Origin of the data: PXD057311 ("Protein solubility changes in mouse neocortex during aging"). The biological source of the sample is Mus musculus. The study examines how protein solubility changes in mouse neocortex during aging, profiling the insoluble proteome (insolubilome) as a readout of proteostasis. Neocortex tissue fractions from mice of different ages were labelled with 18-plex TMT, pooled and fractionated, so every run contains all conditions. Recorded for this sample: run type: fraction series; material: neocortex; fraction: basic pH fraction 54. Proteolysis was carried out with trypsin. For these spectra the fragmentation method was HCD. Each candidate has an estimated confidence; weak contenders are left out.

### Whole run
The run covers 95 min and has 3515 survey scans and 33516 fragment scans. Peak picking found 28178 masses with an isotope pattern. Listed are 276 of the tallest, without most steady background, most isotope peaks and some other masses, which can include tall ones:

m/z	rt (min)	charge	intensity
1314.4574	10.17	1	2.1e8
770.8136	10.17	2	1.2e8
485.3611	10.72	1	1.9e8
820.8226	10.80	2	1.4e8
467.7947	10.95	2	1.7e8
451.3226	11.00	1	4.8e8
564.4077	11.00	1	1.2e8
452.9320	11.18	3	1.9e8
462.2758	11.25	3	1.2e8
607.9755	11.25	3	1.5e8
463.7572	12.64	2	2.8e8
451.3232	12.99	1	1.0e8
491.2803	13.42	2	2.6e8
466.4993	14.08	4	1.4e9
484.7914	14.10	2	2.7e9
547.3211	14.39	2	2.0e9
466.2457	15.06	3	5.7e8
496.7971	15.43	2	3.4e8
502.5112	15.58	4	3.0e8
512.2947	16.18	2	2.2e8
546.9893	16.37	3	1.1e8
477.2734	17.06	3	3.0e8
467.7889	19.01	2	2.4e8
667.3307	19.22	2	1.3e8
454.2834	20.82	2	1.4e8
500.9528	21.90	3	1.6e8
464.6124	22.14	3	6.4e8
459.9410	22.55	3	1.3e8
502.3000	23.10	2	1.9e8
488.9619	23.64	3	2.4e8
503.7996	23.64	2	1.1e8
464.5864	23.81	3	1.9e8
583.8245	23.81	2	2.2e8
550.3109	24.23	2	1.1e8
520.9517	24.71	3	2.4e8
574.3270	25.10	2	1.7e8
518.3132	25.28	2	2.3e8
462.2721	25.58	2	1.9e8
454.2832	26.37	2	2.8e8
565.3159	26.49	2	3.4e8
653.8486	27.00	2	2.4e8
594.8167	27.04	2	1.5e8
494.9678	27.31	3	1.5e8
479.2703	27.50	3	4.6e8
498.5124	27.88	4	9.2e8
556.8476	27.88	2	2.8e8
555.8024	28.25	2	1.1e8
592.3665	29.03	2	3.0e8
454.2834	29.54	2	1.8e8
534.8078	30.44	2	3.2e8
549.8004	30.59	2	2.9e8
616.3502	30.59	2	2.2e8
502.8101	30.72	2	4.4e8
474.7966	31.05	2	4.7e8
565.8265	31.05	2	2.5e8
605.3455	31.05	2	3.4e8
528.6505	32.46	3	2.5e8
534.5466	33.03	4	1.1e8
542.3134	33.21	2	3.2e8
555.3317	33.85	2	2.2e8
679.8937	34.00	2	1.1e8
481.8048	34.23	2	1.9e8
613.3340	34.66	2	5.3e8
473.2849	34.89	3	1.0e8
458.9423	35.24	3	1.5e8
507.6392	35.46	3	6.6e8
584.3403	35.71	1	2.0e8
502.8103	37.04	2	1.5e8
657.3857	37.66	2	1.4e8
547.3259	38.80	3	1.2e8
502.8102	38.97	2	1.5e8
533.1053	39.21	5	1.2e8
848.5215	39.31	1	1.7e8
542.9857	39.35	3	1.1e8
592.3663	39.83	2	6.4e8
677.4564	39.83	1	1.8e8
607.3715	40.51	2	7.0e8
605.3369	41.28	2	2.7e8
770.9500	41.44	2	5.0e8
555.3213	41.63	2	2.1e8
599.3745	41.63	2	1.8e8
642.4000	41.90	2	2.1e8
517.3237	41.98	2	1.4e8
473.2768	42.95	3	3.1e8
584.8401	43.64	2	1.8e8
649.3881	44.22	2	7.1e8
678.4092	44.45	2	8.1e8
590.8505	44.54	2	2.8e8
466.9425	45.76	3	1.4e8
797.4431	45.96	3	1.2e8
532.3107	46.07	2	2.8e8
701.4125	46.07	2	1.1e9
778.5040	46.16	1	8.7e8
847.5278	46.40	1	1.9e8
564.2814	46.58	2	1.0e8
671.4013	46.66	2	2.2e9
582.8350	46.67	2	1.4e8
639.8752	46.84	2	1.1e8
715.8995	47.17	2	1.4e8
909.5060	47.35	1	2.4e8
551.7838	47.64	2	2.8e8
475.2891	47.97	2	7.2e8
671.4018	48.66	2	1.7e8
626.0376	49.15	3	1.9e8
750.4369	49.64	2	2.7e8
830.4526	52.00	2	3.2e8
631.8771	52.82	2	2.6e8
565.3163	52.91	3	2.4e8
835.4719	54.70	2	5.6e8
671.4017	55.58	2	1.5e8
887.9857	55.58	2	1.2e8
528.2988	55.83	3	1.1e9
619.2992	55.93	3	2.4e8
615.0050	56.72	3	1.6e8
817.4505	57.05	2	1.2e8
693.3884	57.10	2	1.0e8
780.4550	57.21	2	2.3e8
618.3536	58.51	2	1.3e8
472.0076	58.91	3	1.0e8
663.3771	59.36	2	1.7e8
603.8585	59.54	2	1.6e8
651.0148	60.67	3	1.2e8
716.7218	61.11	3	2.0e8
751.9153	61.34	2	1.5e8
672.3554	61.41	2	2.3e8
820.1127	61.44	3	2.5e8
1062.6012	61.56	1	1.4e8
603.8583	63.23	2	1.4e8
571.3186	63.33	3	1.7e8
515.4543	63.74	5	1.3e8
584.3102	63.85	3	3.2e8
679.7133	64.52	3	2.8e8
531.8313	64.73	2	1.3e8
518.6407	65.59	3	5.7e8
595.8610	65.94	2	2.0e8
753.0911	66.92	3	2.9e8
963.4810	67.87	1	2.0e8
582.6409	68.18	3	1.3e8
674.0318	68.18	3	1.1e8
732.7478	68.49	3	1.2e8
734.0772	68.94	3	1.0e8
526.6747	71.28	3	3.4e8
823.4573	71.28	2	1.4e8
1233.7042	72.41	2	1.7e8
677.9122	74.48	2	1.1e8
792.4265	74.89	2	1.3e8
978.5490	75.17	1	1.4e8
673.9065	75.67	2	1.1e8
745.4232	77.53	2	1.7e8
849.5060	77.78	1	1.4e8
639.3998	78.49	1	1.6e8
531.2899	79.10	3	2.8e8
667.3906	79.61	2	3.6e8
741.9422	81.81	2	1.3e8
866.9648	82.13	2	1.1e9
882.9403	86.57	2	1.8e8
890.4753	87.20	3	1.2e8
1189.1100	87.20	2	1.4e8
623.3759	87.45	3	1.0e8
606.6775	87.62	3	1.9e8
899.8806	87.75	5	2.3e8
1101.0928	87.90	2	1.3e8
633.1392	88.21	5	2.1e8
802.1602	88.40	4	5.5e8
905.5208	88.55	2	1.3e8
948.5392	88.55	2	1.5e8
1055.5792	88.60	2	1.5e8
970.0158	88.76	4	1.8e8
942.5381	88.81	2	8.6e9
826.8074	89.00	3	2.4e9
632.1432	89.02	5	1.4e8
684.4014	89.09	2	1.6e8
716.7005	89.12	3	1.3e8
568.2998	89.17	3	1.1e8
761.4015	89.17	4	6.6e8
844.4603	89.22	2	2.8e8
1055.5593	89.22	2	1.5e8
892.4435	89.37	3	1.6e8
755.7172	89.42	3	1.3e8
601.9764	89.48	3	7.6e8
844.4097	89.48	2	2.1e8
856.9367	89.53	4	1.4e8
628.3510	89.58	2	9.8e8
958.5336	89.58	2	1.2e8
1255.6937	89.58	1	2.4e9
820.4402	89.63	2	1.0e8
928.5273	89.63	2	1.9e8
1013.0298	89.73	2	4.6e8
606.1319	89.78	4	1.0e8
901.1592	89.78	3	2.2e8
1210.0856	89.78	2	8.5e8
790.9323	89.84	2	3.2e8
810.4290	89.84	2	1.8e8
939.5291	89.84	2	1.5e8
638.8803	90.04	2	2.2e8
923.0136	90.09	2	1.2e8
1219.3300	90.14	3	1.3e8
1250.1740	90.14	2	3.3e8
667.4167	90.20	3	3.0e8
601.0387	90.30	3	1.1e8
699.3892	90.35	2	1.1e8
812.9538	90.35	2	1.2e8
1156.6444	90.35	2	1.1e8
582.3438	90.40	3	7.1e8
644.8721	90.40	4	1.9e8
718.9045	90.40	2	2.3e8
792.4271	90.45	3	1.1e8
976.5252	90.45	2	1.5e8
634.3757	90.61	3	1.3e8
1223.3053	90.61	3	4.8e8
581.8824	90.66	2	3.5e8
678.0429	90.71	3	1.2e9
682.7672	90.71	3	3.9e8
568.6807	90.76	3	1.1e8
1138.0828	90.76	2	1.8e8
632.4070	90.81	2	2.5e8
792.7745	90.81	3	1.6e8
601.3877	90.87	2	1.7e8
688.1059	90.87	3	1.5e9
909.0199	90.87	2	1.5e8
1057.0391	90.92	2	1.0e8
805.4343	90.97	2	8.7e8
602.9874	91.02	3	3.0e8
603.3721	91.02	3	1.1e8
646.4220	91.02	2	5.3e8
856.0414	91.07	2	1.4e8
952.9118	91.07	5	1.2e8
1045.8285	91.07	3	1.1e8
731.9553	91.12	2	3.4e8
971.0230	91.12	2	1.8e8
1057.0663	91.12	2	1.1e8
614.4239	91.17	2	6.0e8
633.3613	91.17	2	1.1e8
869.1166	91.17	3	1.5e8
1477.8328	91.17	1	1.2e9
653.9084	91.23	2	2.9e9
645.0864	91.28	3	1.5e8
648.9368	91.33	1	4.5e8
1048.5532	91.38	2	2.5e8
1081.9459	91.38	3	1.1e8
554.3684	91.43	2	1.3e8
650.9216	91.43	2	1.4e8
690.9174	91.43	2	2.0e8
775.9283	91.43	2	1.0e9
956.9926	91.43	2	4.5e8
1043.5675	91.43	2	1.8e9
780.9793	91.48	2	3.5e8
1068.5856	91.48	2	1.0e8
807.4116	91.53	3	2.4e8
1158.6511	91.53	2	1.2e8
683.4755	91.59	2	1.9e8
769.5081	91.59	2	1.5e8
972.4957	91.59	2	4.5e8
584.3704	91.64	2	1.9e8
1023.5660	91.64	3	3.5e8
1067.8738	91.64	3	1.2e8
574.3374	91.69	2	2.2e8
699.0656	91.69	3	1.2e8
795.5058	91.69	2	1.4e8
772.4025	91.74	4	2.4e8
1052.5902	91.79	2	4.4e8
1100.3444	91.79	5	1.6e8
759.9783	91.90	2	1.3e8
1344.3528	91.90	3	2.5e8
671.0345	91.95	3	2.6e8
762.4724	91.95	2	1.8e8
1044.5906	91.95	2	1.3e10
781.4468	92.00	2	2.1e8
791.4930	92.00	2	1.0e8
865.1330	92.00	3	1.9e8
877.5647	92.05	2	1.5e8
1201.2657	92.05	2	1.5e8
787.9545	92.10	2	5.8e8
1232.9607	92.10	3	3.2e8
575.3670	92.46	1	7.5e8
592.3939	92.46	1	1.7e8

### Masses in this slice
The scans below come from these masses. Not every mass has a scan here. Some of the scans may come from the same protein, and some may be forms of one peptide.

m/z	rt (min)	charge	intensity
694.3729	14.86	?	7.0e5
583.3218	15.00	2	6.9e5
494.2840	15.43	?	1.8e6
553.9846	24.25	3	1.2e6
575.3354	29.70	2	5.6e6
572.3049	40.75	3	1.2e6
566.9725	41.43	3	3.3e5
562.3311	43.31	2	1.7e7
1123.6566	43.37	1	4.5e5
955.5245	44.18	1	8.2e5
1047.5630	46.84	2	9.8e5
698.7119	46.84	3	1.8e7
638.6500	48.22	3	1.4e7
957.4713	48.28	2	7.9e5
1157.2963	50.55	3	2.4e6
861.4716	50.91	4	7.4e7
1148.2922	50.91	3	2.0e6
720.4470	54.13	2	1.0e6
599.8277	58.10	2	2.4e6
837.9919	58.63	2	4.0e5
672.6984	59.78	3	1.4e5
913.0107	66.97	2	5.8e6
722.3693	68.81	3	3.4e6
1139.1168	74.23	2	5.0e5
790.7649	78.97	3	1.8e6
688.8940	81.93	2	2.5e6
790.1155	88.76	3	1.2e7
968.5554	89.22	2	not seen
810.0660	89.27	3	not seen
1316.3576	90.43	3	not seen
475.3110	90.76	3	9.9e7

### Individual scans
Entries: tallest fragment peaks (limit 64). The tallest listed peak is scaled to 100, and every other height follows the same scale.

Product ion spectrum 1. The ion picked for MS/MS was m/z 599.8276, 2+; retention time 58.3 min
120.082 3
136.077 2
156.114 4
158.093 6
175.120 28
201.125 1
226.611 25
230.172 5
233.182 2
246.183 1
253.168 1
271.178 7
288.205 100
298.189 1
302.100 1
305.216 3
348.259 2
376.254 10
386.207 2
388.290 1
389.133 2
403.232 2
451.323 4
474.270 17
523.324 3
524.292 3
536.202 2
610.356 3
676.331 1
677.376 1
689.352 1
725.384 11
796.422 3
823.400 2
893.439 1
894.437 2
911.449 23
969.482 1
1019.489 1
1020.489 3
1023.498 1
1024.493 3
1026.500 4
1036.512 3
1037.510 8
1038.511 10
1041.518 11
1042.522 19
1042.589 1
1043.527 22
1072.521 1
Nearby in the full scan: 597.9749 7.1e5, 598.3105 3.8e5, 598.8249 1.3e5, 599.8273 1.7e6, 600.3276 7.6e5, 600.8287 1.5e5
Explained peaks: 120.082 = imm F, 158.093 = y1-NH3, 175.120 = y1, 271.178 = y2-NH3, 288.205 = y2, 302.100 = internal-DAD, 305.216 = cleaved tag, 348.259 = a1, 376.254 = b1, 386.207 = y3-NH3, 389.133 = internal-SDAD, 403.232 = y3, 474.270 = y4, 523.324 = b2, 610.356 = b3, 676.331 = y6, 725.384 = b4, 796.422 = b5, 823.400 = y7, 893.439 = b6-H2O, 911.449 = b6
Leading candidate: (tmtpro)-AFSDADLR, probability 99%
From: Cytochrome P450 4X1 (Cyp4x1, Q6A152)

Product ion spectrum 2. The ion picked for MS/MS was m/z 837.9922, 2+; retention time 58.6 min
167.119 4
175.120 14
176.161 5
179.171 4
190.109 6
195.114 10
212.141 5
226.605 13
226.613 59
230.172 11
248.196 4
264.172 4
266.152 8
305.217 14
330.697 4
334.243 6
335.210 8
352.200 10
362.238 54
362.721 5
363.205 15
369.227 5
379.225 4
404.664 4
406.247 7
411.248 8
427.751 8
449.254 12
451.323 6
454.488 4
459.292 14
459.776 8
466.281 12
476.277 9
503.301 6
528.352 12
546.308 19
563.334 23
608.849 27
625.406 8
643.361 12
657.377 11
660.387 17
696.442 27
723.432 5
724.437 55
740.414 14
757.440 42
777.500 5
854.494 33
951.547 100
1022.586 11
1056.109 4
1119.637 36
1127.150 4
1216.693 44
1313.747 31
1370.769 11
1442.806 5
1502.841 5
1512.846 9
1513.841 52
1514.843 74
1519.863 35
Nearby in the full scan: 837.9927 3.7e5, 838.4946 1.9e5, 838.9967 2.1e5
Explained peaks: 167.119 = internal-PP-CO, 175.120 = y1, 195.114 = internal-PP, 266.152 = internal-PPA, 305.217 = cleaved tag, 334.243 = a1, 352.200 = y3-NH3, 362.238 = b1, 363.205 = internal-PPPA, 369.227 = y3, 379.225 = y7++, 427.751 = y8++, 449.254 = y4-NH3, 459.292 = b2, 466.281 = y4, 476.277 = y9++, 528.352 = a3, 546.308 = y5-NH3, 563.334 = y5, 608.849 = y12++, 643.361 = y6-NH3, 657.377 = y13++, 660.387 = y6, 696.442 = a5, 724.437 = b5, 740.414 = y7-NH3, 757.440 = y7, 854.494 = y8, 951.547 = y9, 1022.586 = y10, 1119.637 = y11, 1216.693 = y12, 1313.747 = y13
Leading candidate: (tmtpro)-GPPPAPPPPPPPPR, probability 99%
From: Serine/threonine-protein kinase LMTK3 (Lmtk3, Q5XJV6)

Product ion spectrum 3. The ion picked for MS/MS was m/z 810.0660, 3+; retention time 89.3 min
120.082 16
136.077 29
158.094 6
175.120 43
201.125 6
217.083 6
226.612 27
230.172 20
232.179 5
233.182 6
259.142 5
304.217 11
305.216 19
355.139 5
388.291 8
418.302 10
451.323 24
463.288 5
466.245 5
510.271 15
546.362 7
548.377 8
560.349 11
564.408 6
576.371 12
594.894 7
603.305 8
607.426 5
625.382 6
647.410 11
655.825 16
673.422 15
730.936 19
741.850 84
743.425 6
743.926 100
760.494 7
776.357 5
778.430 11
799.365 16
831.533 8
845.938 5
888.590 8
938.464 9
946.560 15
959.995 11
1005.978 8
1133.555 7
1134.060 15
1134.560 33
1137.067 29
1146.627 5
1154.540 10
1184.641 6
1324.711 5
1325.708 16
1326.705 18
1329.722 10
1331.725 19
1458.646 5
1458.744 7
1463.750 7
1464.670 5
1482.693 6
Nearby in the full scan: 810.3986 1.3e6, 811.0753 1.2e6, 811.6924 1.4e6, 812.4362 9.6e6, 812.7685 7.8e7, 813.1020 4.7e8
Explained peaks: 120.082 = imm F, 136.077 = imm Y, 158.094 = y1-NH3, 175.120 = y1, 305.216 = cleaved tag, 463.288 = b2, 466.245 = y4, 548.377 = a3, 576.371 = b3, 603.305 = y5
Leading candidate: (tmtpro)-SALLDGDTQNYDLDHGFSR, probability 90%
From: BTB/POZ domain-containing protein 9 (Btbd9, Q8C726)

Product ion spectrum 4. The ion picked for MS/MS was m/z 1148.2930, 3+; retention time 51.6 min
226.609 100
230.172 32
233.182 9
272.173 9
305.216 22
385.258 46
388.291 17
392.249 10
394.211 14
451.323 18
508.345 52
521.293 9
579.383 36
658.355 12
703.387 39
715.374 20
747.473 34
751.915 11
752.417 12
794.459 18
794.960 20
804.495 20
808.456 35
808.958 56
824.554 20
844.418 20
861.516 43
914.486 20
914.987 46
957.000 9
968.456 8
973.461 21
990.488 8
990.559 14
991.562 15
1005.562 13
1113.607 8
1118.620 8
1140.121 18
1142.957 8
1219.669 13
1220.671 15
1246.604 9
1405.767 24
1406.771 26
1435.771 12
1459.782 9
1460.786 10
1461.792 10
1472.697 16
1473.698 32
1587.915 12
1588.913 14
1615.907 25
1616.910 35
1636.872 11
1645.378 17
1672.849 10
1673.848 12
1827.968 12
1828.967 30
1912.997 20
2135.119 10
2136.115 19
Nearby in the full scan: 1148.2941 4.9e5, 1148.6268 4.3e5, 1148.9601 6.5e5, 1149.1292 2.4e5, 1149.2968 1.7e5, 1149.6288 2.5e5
Explained peaks: 305.216 = cleaved tag, 392.249 = b1, 394.211 = internal-PPAQ, 451.323 = y1, 508.345 = y2, 521.293 = b2, 579.383 = y3, 703.387 = b7++, 715.374 = b4, 747.473 = y5, 751.915 = b8++, 752.417 = b8++ iso1, 804.495 = y6, 808.456 = b9++, 808.958 = b9++ iso1, 844.418 = b5, 861.516 = y7, 914.486 = y16++, 973.461 = b6, 990.559 = y8, 991.562 = y8 iso1, 1118.620 = y9, 1219.669 = y10, 1220.671 = y10 iso1, 1405.767 = b7, 1406.771 = b7 iso1, 1461.792 = y23++, 1587.915 = a9, 1588.913 = a9 iso1, 1615.907 = b9, 1616.910 = b9 iso1, 1827.968 = y16
Leading candidate: (tmtpro)-SEGHEEK(tmtpro)PLPPAQSQTQEGGPAAGK(tmtpro), probability 99%
From: Microtubule-associated protein 6 (Map6, Q7TSJ2)

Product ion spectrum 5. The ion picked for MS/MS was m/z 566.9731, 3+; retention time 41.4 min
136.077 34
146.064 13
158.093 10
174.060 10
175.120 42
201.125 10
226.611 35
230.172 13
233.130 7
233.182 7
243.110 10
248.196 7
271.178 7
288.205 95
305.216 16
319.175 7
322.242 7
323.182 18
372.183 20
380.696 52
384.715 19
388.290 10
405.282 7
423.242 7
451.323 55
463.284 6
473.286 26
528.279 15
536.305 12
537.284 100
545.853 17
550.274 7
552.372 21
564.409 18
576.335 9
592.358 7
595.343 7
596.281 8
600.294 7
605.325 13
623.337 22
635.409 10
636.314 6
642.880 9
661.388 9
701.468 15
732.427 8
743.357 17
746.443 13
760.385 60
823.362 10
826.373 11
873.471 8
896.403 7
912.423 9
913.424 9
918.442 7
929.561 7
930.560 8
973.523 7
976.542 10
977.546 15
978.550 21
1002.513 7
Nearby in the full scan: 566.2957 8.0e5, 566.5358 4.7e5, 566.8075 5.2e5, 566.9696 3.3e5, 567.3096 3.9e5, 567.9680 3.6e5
Explained peaks: 146.064 = a1, 174.060 = b1, 305.216 = cleaved tag, 451.323 = y1, 463.284 = y5++, 564.409 = y2, 701.468 = y3
Leading candidate: (ac)-MNQTASVSHHIK(tmtpro), probability 90%
From: Dipeptidylpeptidase 10 (Dpp10, A0A5F8MPK1)

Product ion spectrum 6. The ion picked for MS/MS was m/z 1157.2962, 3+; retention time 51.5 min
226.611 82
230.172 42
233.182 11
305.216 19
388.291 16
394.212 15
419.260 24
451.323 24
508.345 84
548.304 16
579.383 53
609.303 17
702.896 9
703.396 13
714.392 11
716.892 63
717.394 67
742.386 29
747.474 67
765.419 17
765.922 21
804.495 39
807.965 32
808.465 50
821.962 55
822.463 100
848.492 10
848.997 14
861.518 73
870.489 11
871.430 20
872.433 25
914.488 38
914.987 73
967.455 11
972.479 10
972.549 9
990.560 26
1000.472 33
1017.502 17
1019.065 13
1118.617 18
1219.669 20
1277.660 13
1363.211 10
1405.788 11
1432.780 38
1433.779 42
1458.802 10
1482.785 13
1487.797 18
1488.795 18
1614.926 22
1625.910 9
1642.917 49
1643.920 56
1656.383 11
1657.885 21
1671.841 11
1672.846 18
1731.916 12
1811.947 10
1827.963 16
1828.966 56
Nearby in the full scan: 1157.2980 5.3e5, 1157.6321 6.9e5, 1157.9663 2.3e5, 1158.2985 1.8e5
Explained peaks: 305.216 = cleaved tag, 394.212 = internal-PPAQ, 419.260 = b1, 451.323 = y1, 508.345 = y2, 548.304 = b2, 579.383 = y3, 609.303 = internal-PPAQSQ, 714.392 = a4, 716.892 = b7++, 717.394 = b7++ iso1, 742.386 = b4, 747.474 = y5, 765.419 = b8++, 765.922 = b8++ iso1, 804.495 = y6, 821.962 = b9++, 822.463 = b9++ iso1, 861.518 = y7, 870.489 = b10++, 871.430 = b5, 914.488 = y16++, 914.987 = y16++ iso1, 972.479 = a6, 972.549 = y8-H2O, 990.560 = y8, 1000.472 = b6, 1118.617 = y9, 1219.669 = y10, 1432.780 = b7, 1433.779 = b7 iso1, 1614.926 = a9, 1642.917 = b9, 1643.920 = b9 iso1, 1827.963 = y16
Leading candidate: (tmtpro)-NEGHEEK(tmtpro)PLPPAQSQTQEGGPAAGK(tmtpro), probability 99%
From: Microtubule-associated protein 6 (Map6, Q7TSJ2)

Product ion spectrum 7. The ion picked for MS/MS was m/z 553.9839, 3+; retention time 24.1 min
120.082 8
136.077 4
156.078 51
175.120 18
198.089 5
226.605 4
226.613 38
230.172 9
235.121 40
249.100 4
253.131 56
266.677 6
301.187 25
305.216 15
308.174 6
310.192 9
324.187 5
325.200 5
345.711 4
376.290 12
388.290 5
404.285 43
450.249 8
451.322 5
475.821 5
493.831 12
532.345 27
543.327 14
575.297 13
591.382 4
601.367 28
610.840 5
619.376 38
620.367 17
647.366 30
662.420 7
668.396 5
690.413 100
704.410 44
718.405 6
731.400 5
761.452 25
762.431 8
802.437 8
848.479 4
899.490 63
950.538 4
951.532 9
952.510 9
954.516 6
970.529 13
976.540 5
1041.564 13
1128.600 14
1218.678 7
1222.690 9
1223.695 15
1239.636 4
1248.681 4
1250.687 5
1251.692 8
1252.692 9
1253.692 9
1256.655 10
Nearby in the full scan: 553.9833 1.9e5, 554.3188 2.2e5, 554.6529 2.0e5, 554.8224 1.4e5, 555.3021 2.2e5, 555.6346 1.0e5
Explained peaks: 156.078 = y1, 235.121 = y2-H2O, 253.131 = y2, 305.216 = cleaved tag, 325.200 = internal-PAR, 376.290 = a1, 404.285 = b1, 450.249 = y9++, 532.345 = b2, 543.327 = b8++, 575.297 = y6, 591.382 = a3, 601.367 = b3-H2O, 619.376 = b3, 620.367 = b10++, 662.420 = a4, 690.413 = b4, 704.410 = b12++, 731.400 = y7, 761.452 = b5, 802.437 = y8, 899.490 = y9, 970.529 = y10, 1041.564 = y11, 1128.600 = y12, 1222.690 = b10-NH3, 1239.636 = y13-NH3, 1256.655 = y13
Leading candidate: (tmtpro)-VQSAAPARPGPAPH, probability 99%
From: Eukaryotic translation initiation factor 4 gamma 1 (Eif4g1, Q6NZJ6)

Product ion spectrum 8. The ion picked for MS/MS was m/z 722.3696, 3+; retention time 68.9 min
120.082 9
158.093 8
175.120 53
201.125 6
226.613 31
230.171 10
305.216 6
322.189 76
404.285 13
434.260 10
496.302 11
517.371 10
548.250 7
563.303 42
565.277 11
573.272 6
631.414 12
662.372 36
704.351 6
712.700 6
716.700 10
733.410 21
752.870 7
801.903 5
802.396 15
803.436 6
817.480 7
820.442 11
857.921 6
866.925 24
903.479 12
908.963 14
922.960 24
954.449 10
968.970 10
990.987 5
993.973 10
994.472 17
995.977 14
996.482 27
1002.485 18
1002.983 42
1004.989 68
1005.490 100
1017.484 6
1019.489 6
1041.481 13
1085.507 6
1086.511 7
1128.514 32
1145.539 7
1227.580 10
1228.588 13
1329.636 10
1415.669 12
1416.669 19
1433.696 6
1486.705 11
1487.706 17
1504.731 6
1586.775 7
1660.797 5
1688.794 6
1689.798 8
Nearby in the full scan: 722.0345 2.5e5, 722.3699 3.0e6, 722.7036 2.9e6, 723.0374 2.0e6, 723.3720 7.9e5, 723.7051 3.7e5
Explained peaks: 120.082 = imm F, 158.093 = y1-NH3, 175.120 = y1, 201.125 = internal-TV, 305.216 = cleaved tag, 322.189 = y2, 434.260 = b1, 548.250 = y4-NH3, 563.303 = b2, 565.277 = y4, 573.272 = y9++, 662.372 = b3, 704.351 = y5-NH3, 716.700 = prec-NH3+++, 733.410 = b4, 801.903 = y14++, 820.442 = b5, 903.479 = b6-H2O, 954.449 = y7-NH3, 1041.481 = y8-NH3, 1128.514 = y9-NH3, 1145.539 = y9, 1227.580 = y10-NH3, 1228.588 = y10-NH3 iso1, 1415.669 = y12-NH3, 1416.669 = y12-NH3 iso1, 1486.705 = y13-NH3, 1487.706 = y13-NH3 iso1
Leading candidate: (tmtpro)-EEVASTVSSSYRNEFR, probability 99%
From: Microtubule-associated protein 6 (Map6, Q7TSJ2)

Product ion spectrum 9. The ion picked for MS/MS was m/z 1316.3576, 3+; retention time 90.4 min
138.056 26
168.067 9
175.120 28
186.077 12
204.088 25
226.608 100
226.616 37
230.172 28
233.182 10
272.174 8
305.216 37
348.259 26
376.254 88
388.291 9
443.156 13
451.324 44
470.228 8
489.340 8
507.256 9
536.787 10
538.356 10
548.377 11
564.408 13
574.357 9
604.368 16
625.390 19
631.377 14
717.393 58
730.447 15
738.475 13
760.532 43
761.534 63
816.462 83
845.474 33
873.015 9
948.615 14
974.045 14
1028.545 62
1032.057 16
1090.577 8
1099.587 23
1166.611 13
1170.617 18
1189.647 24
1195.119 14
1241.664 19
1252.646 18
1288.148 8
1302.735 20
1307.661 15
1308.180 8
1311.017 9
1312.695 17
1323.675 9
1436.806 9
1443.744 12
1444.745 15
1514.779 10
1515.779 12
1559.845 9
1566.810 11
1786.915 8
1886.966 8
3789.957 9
Explained peaks: 175.120 = y1, 305.216 = cleaved tag, 348.259 = a1, 376.254 = b1, 470.228 = internal-PTGVD, 507.256 = y5, 574.357 = b3, 631.377 = b4, 717.393 = y7, 730.447 = b5, 816.462 = y8, 845.474 = b6, 974.045 = y17++, 1028.545 = y10, 1090.577 = b9, 1099.587 = y11, 1170.617 = y12, 1189.647 = b10, 1241.664 = y13, 1302.735 = b11, 1312.695 = y14, 1443.744 = y15, 1444.745 = y15 iso1, 1514.779 = y16, 1515.779 = y16 iso1, 1559.845 = b14, 1886.966 = b35++
Leading candidate: (tmtpro)-APTGVDSTGVIAGEGPGDDK(tmtpro)AMAAAAPDVPLSTSGR, probability 99%
From: PH domain leucine-rich repeat-containing protein phosphatase 1 (Phlpp1, Q8CHE4)

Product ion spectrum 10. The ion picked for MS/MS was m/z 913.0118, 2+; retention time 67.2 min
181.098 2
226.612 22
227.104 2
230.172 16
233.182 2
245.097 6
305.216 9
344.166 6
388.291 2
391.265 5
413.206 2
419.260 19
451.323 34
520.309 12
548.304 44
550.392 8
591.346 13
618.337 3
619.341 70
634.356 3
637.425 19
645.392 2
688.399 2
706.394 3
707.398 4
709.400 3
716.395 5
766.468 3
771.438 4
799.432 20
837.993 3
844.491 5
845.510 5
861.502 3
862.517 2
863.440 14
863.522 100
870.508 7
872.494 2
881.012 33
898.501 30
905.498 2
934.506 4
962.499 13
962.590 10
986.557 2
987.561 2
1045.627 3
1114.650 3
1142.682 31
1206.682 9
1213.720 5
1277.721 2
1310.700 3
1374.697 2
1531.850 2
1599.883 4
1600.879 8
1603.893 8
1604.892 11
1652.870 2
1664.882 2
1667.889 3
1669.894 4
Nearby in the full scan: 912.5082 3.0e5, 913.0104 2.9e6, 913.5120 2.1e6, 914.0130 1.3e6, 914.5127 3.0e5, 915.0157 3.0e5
Explained peaks: 227.104 = internal-PE, 245.097 = internal-PM(ox), 305.216 = cleaved tag, 344.166 = internal-PM(ox)V, 391.265 = a1, 413.206 = internal-VPES, 419.260 = b1, 451.323 = y1, 520.309 = a2, 548.304 = b2, 550.392 = y2, 591.346 = a3, 619.341 = b3, 637.425 = y3, 688.399 = a4, 716.395 = b4, 766.468 = y4, 799.432 = b5-CH4SO, 845.510 = y5-H2O, 863.522 = y5, 881.012 = prec-CH4SO++, 898.501 = b6-CH4SO, 934.506 = a6, 962.499 = b6, 962.590 = y6, 1045.627 = y7-CH4SO, 1142.682 = y8-CH4SO, 1206.682 = y8, 1213.720 = y9-CH4SO, 1277.721 = y9, 1310.700 = b10-CH4SO, 1374.697 = b10
Leading candidate: (tmtpro)-NEAPM(ox)VPESVK(tmtpro), probability 99%
From: Microtubule-associated protein 6 (Map6, Q7TSJ2)

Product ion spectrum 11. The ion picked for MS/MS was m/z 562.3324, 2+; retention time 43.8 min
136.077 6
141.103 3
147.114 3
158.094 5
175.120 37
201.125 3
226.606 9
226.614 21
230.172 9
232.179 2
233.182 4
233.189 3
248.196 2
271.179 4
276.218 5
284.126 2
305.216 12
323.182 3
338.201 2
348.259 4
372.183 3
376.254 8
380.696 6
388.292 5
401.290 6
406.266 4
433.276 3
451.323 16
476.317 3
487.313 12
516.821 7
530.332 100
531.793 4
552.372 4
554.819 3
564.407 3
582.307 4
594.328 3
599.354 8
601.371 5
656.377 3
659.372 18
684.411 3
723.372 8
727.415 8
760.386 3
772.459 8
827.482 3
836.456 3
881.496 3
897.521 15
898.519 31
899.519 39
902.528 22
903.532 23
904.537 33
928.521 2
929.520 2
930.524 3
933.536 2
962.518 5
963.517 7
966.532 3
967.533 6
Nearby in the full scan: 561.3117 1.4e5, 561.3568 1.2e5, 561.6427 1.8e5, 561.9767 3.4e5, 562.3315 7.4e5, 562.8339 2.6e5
Explained peaks: 158.094 = y1-NH3, 175.120 = y1, 271.179 = y2-NH3, 305.216 = cleaved tag, 348.259 = a1, 376.254 = b1, 401.290 = y3, 530.332 = y4, 594.328 = b3, 601.371 = y5, 659.372 = b4-CH4SO, 684.411 = y6-CH4SO, 723.372 = b4, 772.459 = b5-CH4SO, 836.456 = b5
Leading candidate: (tmtpro)-AM(ox)AEILR, probability 99%
From: Metabotropic glutamate receptor 3 (Grm3, Q9QYS2) (or a close relative)

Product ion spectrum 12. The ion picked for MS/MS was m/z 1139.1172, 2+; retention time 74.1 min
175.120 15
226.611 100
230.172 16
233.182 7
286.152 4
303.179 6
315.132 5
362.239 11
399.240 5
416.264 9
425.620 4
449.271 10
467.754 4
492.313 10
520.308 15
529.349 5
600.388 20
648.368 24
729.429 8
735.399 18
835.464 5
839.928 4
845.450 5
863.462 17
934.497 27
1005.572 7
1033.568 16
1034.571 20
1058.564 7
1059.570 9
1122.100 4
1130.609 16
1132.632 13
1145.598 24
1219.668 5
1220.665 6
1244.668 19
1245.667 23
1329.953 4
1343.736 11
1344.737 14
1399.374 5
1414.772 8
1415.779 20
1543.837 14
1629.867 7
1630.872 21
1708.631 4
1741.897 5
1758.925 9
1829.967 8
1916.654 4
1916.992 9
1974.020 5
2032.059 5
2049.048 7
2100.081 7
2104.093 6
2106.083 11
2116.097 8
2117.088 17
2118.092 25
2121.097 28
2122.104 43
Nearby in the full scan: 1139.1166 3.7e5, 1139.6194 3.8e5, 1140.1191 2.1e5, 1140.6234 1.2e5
Explained peaks: 175.120 = y1, 286.152 = y3-NH3, 303.179 = y3, 315.132 = internal-NEA, 362.239 = b1, 399.240 = y4-NH3, 416.264 = y4, 449.271 = b2, 492.313 = a3, 520.308 = b3, 529.349 = y5, 600.388 = y6, 648.368 = b4, 729.429 = y7, 735.399 = b5, 835.464 = a6, 845.450 = b6-H2O, 863.462 = b6, 934.497 = b7, 1005.572 = a8, 1033.568 = b8, 1034.571 = b8 iso1, 1058.564 = y10, 1059.570 = y10 iso1, 1130.609 = prec-NH3++, 1132.632 = b9, 1145.598 = y11, 1219.668 = b10, 1220.665 = b10 iso1, 1244.668 = y12, 1245.667 = y12 iso1, 1343.736 = y13, 1344.737 = y13 iso1, 1414.772 = y14, 1629.867 = y16, 2032.059 = b18
Leading candidate: (tmtpro)-GSAQSQAVVSSQNEALLGAR, probability 99%
From: Armadillo repeat containing, X-linked 4 (Armcx4, E9PWM3)

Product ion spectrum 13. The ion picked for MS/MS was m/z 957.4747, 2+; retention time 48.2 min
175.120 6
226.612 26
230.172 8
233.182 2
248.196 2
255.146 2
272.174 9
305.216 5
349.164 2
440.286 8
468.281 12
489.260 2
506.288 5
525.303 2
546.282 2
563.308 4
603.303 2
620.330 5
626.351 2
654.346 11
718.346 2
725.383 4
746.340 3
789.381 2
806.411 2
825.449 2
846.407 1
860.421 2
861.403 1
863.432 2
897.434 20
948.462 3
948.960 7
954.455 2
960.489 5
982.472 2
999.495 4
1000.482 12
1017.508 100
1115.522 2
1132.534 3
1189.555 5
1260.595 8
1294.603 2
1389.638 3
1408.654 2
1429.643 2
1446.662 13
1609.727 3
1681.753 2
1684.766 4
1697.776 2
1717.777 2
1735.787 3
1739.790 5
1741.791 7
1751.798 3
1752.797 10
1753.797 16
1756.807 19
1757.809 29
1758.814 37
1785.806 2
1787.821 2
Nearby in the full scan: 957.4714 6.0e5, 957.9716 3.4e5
Explained peaks: 175.120 = y1, 255.146 = y2-NH3, 272.174 = y2, 305.216 = cleaved tag, 349.164 = internal-GGPH, 440.286 = a1, 468.281 = b1, 489.260 = y4-NH3, 506.288 = y4, 525.303 = b2, 546.282 = y5-NH3, 563.308 = y5, 603.303 = y6-NH3, 620.330 = y6, 626.351 = a3, 654.346 = b3, 725.383 = b4, 789.381 = y7-NH3, 806.411 = y7, 846.407 = y8-NH3, 861.403 = b15-H2O++, 863.432 = y8, 897.434 = b6, 948.462 = prec-H2O++, 948.960 = prec-NH3++, 954.455 = b7, 960.489 = y9, 1000.482 = y10-NH3, 1017.508 = y10, 1132.534 = y11, 1189.555 = y12, 1260.595 = y13, 1294.603 = b10, 1389.638 = y14, 1408.654 = b12, 1429.643 = y15-NH3, 1446.662 = y15
Leading candidate: (tmtpro)-YGEAGDGPGWGGPHPR, probability 99%
From: Valine--tRNA ligase (Vars1, Q9Z1Q9)

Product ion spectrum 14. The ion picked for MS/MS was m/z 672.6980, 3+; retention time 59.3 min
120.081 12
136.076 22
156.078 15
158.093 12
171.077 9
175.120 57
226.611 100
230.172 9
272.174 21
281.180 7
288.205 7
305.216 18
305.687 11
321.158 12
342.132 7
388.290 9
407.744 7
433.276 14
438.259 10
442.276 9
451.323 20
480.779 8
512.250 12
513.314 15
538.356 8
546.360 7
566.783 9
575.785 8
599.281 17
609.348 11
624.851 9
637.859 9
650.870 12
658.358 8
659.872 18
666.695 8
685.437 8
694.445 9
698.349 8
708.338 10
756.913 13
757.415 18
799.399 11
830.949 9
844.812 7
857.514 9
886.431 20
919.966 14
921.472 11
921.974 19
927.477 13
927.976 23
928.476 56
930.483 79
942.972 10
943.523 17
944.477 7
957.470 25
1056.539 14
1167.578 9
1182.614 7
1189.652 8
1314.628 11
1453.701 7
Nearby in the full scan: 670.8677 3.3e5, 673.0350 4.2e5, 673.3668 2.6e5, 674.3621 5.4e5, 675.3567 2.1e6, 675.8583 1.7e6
Explained peaks: 136.076 = imm Y, 158.093 = y1-NH3, 175.120 = y1, 305.216 = cleaved tag, 321.158 = y2-NH3, 407.744 = b4-NH3++, 433.276 = b1, 480.779 = b5++, 512.250 = y4, 546.360 = b2, 599.281 = y5, 609.348 = b8++, 650.870 = b9-H2O++, 659.872 = b9++, 666.695 = prec-H2O+++, 685.437 = b3-NH3, 698.349 = y6, 799.399 = y7, 830.949 = b13-H2O++, 886.431 = y8, 943.523 = b5-NH3, 957.470 = y9, 1056.539 = y10, 1167.578 = y11-H2O, 1314.628 = y12, 1453.701 = y13-NH3
Leading candidate: (tmtpro)-QIREEVASTVSSSYR, probability 99%
From: Microtubule-associated protein 6 (Map6, Q7TSJ2)

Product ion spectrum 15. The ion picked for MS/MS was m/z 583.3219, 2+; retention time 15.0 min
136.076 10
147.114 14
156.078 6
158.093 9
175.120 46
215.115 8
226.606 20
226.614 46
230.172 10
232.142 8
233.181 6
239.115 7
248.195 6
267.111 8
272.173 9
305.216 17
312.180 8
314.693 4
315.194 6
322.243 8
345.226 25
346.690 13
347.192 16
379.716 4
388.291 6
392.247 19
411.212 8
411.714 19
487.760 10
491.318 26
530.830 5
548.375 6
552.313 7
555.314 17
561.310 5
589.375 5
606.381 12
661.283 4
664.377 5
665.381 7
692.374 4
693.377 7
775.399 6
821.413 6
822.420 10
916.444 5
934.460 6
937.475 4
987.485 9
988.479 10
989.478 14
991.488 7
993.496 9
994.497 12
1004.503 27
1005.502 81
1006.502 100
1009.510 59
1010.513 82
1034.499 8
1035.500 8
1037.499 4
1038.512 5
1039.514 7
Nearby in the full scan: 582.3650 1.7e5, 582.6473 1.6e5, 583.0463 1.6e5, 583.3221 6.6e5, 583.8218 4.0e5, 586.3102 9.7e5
Explained peaks: 136.076 = imm Y, 158.093 = y1-NH3, 175.120 = y1, 215.115 = y2-NH3, 232.142 = y2, 305.216 = cleaved tag, 345.226 = y3, 392.247 = b1, 411.212 = b4++, 555.314 = b2, 664.377 = a3, 692.374 = b3, 821.413 = b4
Leading candidate: (tmtpro)-SYHEIGR, probability 98%
From: Electrogenic sodium bicarbonate cotransporter 1 (Slc4a4, O88343)

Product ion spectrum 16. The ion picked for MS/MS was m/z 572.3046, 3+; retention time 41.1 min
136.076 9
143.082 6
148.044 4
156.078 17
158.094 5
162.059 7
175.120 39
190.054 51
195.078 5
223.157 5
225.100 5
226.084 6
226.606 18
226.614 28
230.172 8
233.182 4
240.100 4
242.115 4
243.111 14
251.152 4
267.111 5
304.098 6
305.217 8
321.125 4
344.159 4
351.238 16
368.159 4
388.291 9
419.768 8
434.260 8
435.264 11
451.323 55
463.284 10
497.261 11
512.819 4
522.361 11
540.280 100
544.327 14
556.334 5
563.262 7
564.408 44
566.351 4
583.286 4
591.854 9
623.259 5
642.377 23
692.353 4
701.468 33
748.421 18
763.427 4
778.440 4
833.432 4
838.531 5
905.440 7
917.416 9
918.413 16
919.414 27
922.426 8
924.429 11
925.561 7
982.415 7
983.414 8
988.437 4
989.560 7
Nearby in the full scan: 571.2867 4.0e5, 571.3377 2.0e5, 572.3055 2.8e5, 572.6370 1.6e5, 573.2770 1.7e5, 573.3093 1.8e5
Against scan 5, this peptide measures about 15.99 Da heavier. The peaks in common include scan 5's y1, y2, y3 and y5++. Moved by the same mass: that scan's b1 to 190.054.
Explained peaks: 162.059 = a1, 190.054 = b1, 240.100 = b2-CH4SO, 304.098 = b2, 305.217 = cleaved tag, 344.159 = internal-NQT, 351.238 = y3++, 368.159 = b3-CH4SO, 419.768 = y4++, 451.323 = y1, 463.284 = y5++, 512.819 = y6++, 556.334 = y7++, 564.408 = y2, 591.854 = y8++, 642.377 = y9++, 701.468 = y3, 763.427 = y11++, 838.531 = y4, 925.561 = y5
Leading candidate: (ac)-M(ox)NQTASVSHHIK(tmtpro), probability 99%
From: Dipeptidylpeptidase 10 (Dpp10, A0A5F8MPK1)

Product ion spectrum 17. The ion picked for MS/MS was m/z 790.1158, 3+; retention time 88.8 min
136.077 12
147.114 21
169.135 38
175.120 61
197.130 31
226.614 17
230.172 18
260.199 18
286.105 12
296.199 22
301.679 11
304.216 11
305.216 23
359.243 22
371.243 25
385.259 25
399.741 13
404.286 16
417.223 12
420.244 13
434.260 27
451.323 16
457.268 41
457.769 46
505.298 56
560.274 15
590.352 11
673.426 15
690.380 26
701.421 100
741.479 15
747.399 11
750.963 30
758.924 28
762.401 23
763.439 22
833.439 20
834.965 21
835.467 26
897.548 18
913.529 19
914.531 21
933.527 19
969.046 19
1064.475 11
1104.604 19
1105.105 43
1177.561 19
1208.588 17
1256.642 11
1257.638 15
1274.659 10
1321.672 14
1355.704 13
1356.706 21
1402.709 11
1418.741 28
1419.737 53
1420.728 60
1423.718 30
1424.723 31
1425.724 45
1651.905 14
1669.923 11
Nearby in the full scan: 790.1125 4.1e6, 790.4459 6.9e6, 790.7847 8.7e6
Explained peaks: 175.120 = y1, 296.199 = internal-VPV, 305.216 = cleaved tag, 371.243 = y6++, 385.259 = y3, 420.244 = y7-NH3++, 434.260 = b1, 457.268 = y8++, 457.769 = y8++ iso1, 505.298 = b2, 673.426 = a4, 701.421 = b4, 741.479 = y6, 897.548 = b6, 913.529 = y8, 914.531 = y8 iso1, 1256.642 = y12-NH3, 1257.638 = y12-NH3 iso1, 1355.704 = y13-NH3, 1356.706 = y13-NH3 iso1
Leading candidate: (tmtpro)-EAPVPVVVSSADGDTVRPLR, probability 90%
From: Serine/threonine-protein kinase LMTK3 (Lmtk3, Q5XJV6)

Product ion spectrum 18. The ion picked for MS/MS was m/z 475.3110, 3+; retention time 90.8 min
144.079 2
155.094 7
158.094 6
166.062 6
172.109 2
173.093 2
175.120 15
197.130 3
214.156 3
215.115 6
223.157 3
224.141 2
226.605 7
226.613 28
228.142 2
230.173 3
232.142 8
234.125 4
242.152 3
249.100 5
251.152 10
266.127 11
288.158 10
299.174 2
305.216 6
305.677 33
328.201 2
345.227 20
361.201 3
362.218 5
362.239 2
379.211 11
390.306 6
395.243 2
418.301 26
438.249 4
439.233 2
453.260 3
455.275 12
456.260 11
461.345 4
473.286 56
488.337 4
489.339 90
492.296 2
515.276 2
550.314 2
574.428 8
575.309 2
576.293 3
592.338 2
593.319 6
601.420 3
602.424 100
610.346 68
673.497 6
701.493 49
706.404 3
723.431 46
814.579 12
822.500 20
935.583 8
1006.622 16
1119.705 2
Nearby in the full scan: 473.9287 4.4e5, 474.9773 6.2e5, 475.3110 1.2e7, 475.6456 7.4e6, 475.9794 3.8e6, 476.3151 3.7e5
Explained peaks: 158.094 = y1-NH3, 175.120 = y1, 214.156 = internal-QL-CO, 215.115 = y2-NH3, 223.157 = internal-LH-CO, 232.142 = y2, 242.152 = internal-QL, 251.152 = internal-LH, 266.127 = internal-HQ, 299.174 = internal-QLG, 305.216 = cleaved tag, 305.677 = y5++, 328.201 = y3-NH3, 345.227 = y3, 362.218 = y6++, 379.211 = internal-LHQ, 390.306 = a1, 418.301 = b1, 455.275 = y4-H2O, 456.260 = y4-NH3, 461.345 = a2, 473.286 = y4, 489.339 = b2, 492.296 = internal-LHQL, 574.428 = a3, 593.319 = y5-NH3, 602.424 = b3, 610.346 = y5, 673.497 = a4, 701.493 = b4, 706.404 = y6-NH3, 723.431 = y6, 814.579 = b5, 822.500 = y7, 935.583 = y8, 1006.622 = y9
Leading candidate: (tmtpro)-LALVLHQLGR, probability 99%
From: Tetratricopeptide repeat protein 7B (Ttc7b, E9Q6P5)

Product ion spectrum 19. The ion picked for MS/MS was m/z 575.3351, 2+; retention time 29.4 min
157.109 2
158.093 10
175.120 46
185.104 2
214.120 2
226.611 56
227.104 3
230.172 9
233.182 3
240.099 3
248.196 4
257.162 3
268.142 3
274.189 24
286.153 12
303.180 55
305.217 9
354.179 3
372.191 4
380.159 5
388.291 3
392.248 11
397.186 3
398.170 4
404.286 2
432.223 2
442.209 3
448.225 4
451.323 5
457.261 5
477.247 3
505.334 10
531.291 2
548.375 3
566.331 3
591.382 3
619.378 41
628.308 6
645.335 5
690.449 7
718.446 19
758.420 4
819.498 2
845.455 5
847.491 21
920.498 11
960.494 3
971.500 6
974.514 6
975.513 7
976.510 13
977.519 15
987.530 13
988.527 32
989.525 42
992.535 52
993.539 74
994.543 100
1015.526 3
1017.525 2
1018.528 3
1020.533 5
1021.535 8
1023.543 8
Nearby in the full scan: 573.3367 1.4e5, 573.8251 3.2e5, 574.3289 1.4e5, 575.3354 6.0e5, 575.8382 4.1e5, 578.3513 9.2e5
Explained peaks: 157.109 = y1-H2O, 158.093 = y1-NH3, 175.120 = y1, 286.153 = y2-NH3, 303.180 = y2, 305.217 = cleaved tag, 392.248 = b1, 432.223 = y3, 505.334 = b2, 531.291 = y4, 566.331 = prec-H2O++, 591.382 = a3, 619.378 = b3, 628.308 = y5-NH3, 645.335 = y5, 690.449 = a4, 718.446 = b4, 758.420 = y6, 819.498 = a5, 847.491 = b5
Leading candidate: (tmtpro)-SLNVEQR, probability 99%
From: E3 ubiquitin-protein ligase RNF123 (Rnf123, Q5XPI3)

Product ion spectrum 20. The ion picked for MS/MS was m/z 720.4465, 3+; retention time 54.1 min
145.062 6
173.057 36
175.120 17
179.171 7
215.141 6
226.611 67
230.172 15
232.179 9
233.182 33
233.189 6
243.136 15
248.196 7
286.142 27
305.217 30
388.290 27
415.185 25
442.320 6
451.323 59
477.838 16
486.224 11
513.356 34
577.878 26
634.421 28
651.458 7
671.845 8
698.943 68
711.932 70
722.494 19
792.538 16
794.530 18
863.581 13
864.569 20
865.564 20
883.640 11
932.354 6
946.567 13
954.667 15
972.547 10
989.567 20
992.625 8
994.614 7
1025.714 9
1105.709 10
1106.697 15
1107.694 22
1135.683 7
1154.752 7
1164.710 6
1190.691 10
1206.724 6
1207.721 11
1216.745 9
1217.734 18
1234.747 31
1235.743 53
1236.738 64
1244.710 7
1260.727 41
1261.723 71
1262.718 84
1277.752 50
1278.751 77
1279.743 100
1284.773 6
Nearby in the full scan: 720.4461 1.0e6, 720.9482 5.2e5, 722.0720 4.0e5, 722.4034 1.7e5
Explained peaks: no assignments
Leading candidate: not identified

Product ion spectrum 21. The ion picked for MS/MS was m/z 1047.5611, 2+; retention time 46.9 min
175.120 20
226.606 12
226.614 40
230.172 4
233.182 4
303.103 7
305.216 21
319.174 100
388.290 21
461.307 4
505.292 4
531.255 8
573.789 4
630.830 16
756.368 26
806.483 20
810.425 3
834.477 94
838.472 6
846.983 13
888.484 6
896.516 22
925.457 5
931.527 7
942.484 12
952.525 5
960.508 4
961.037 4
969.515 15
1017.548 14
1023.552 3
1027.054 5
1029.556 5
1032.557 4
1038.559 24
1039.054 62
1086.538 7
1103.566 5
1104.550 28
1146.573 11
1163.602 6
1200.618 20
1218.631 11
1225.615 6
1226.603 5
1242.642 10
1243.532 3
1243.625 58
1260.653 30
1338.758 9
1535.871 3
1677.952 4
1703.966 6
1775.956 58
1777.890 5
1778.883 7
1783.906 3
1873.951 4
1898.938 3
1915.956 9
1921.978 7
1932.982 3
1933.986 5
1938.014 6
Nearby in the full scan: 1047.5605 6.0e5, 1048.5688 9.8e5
Explained peaks: 175.120 = y1, 303.103 = b2, 305.216 = cleaved tag, 319.174 = y3, 505.292 = internal-PPPGR, 531.255 = y5, 573.789 = y11-NH3++, 630.830 = y12++, 756.368 = y7, 806.483 = a4, 834.477 = b4, 838.472 = y13-NH3++, 846.983 = y13++, 888.484 = b13++, 896.516 = y14++, 931.527 = b5, 952.525 = y15-NH3++, 960.508 = b15++, 961.037 = y15++, 1038.559 = prec-H2O++, 1039.054 = prec-NH3++, 1146.573 = y11-NH3, 1163.602 = y11, 1242.642 = y12-H2O, 1243.625 = y12-NH3, 1260.653 = y12, 1338.758 = b9, 1775.956 = b13
Leading candidate: (ac)-MEVK(tmtpro)PPPGRPQPDSGR, probability 99%
From: Heterogeneous nuclear ribonucleoprotein A3 (Hnrnpa3, Q8BG05)

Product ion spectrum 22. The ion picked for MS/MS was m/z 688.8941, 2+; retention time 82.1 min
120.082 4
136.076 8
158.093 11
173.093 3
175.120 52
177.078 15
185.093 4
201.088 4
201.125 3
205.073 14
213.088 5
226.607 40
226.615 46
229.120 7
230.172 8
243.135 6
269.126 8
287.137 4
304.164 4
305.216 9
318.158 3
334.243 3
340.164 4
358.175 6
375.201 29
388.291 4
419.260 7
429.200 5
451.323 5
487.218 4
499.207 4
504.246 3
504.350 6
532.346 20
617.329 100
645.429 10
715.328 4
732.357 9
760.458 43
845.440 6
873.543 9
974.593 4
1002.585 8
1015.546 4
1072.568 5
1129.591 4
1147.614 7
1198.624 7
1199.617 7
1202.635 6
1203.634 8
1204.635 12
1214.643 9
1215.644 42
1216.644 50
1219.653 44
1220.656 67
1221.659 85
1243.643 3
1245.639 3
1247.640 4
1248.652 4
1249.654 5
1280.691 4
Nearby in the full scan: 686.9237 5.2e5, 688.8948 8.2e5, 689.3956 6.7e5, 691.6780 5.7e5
Explained peaks: 158.093 = y1-NH3, 175.120 = y1, 287.137 = y2-NH3, 304.164 = y2, 305.216 = cleaved tag, 334.243 = a1, 358.175 = y3-NH3, 375.201 = y3, 419.260 = b2, 429.200 = internal-DLEA, 487.218 = y4-NH3, 504.246 = y4, 504.350 = a3, 532.346 = b3, 617.329 = y5, 645.429 = b4, 715.328 = y6-NH3, 732.357 = y6, 760.458 = b5, 845.440 = y7, 873.543 = b6, 974.593 = a7, 1002.585 = b7, 1015.546 = y9
Leading candidate: (tmtpro)-GGIIDLEAER, probability 99%
From: E3 ubiquitin-protein ligase RNF25 (Rnf25, Q9QZR0)

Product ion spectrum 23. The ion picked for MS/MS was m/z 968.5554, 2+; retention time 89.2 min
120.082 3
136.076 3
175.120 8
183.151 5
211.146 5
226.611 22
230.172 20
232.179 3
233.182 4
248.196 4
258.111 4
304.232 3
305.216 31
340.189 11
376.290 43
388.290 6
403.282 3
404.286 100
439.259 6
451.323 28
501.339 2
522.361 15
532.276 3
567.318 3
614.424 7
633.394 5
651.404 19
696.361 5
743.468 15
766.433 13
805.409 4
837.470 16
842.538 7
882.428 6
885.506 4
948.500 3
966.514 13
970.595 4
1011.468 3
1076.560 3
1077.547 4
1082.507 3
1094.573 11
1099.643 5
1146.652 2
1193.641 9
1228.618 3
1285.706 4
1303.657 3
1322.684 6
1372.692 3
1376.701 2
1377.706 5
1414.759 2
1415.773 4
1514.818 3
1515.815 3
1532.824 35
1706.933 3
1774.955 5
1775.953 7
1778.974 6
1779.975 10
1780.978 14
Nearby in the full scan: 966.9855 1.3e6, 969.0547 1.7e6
Explained peaks: 183.151 = internal-PL-CO, 211.146 = internal-PL, 258.111 = internal-QE, 305.216 = cleaved tag, 340.189 = internal-PLE, 376.290 = a1, 404.286 = b1, 439.259 = internal-PLEV, 451.323 = y1, 501.339 = b2, 522.361 = y2, 567.318 = internal-PLEVQ, 614.424 = b3, 633.394 = y3-H2O, 651.404 = y3, 696.361 = internal-PLEVQE, 743.468 = b4, 766.433 = y4, 837.470 = y5, 842.538 = b5, 948.500 = y6-H2O, 966.514 = y6, 970.595 = b6, 1076.560 = y7-H2O, 1077.547 = y7-NH3, 1094.573 = y7, 1099.643 = b7, 1193.641 = y8, 1285.706 = b9, 1322.684 = y9, 1414.759 = b10, 1415.773 = b10 iso1, 1514.818 = y11-H2O, 1515.815 = y11-H2O iso1, 1532.824 = y11
Leading candidate: (tmtpro)-VPLEVQEADEAK(tmtpro), probability 99%
From: Valine--tRNA ligase (Vars1, Q9Z1Q9)

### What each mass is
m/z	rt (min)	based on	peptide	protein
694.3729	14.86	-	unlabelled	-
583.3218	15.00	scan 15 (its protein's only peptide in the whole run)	(tmtpro)-SYHEIGR	Slc4a4 (rests on one peptide)
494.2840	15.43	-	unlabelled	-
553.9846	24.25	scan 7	(tmtpro)-VQSAAPARPGPAPH	Eif4g1
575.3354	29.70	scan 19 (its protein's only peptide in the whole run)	(tmtpro)-SLNVEQR	Rnf123 (rests on one peptide)
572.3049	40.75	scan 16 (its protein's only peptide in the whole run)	(ac)-M(ox)NQTASVSHHIK(tmtpro)	Dpp10 (rests on one peptide)
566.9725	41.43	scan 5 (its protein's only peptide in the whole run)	(ac)-MNQTASVSHHIK(tmtpro)	Dpp10 (rests on one peptide)
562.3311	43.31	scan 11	(tmtpro)-AM(ox)AEILR	Grm3 (or a close relative)
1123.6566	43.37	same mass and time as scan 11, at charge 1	(tmtpro)-AM(ox)AEILR	Grm3 (or a close relative)
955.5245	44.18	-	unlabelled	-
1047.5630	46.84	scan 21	(ac)-MEVK(tmtpro)PPPGRPQPDSGR	Hnrnpa3
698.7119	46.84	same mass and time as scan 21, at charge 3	(ac)-MEVK(tmtpro)PPPGRPQPDSGR	Hnrnpa3
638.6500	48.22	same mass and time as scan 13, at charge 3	(tmtpro)-YGEAGDGPGWGGPHPR	Vars1
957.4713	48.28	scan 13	(tmtpro)-YGEAGDGPGWGGPHPR	Vars1
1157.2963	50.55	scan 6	(tmtpro)-NEGHEEK(tmtpro)PLPPAQSQTQEGGPAAGK(tmtpro)	Map6
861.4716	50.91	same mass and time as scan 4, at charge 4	(tmtpro)-SEGHEEK(tmtpro)PLPPAQSQTQEGGPAAGK(tmtpro)	Map6
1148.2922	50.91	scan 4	(tmtpro)-SEGHEEK(tmtpro)PLPPAQSQTQEGGPAAGK(tmtpro)	Map6
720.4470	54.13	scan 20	unlabelled	-
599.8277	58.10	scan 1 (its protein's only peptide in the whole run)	(tmtpro)-AFSDADLR	Cyp4x1 (rests on one peptide)
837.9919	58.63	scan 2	(tmtpro)-GPPPAPPPPPPPPR	Lmtk3
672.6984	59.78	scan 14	(tmtpro)-QIREEVASTVSSSYR	Map6
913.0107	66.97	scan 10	(tmtpro)-NEAPM(ox)VPESVK(tmtpro)	Map6
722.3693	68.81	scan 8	(tmtpro)-EEVASTVSSSYRNEFR	Map6
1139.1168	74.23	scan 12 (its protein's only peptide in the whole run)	(tmtpro)-GSAQSQAVVSSQNEALLGAR	Armcx4 (rests on one peptide)
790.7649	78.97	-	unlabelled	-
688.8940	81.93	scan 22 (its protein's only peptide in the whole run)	(tmtpro)-GGIIDLEAER	Rnf25 (rests on one peptide)
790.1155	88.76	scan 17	(tmtpro)-EAPVPVVVSSADGDTVRPLR	Lmtk3
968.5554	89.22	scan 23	(tmtpro)-VPLEVQEADEAK(tmtpro)	Vars1
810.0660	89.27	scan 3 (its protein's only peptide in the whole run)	(tmtpro)-SALLDGDTQNYDLDHGFSR	Btbd9 (rests on one peptide)
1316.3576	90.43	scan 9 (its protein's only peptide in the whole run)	(tmtpro)-APTGVDSTGVIAGEGPGDDK(tmtpro)AMAAAAPDVPLSTSGR	Phlpp1 (rests on one peptide)
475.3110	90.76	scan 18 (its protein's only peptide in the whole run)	(tmtpro)-LALVLHQLGR	Ttc7b (rests on one peptide)

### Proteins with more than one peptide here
- Scans 2 and 17: 2 peptides of Serine/threonine-protein kinase LMTK3 (Lmtk3, Q5XJV6). These scans cover residues 745-758 and 1272-1291 of its 1424 residues.
- Scans 4, 6, 8, 10 and 14: 5 peptides of Microtubule-associated protein 6 (Map6, Q7TSJ2). These scans cover residues 248-272, 294-318, 417-435 and 751-761 of its 906 residues.
- Scans 13 and 23: 2 peptides of Valine--tRNA ligase (Vars1, Q9Z1Q9). These scans cover residues 24-39 and 1230-1241 of its 1263 residues.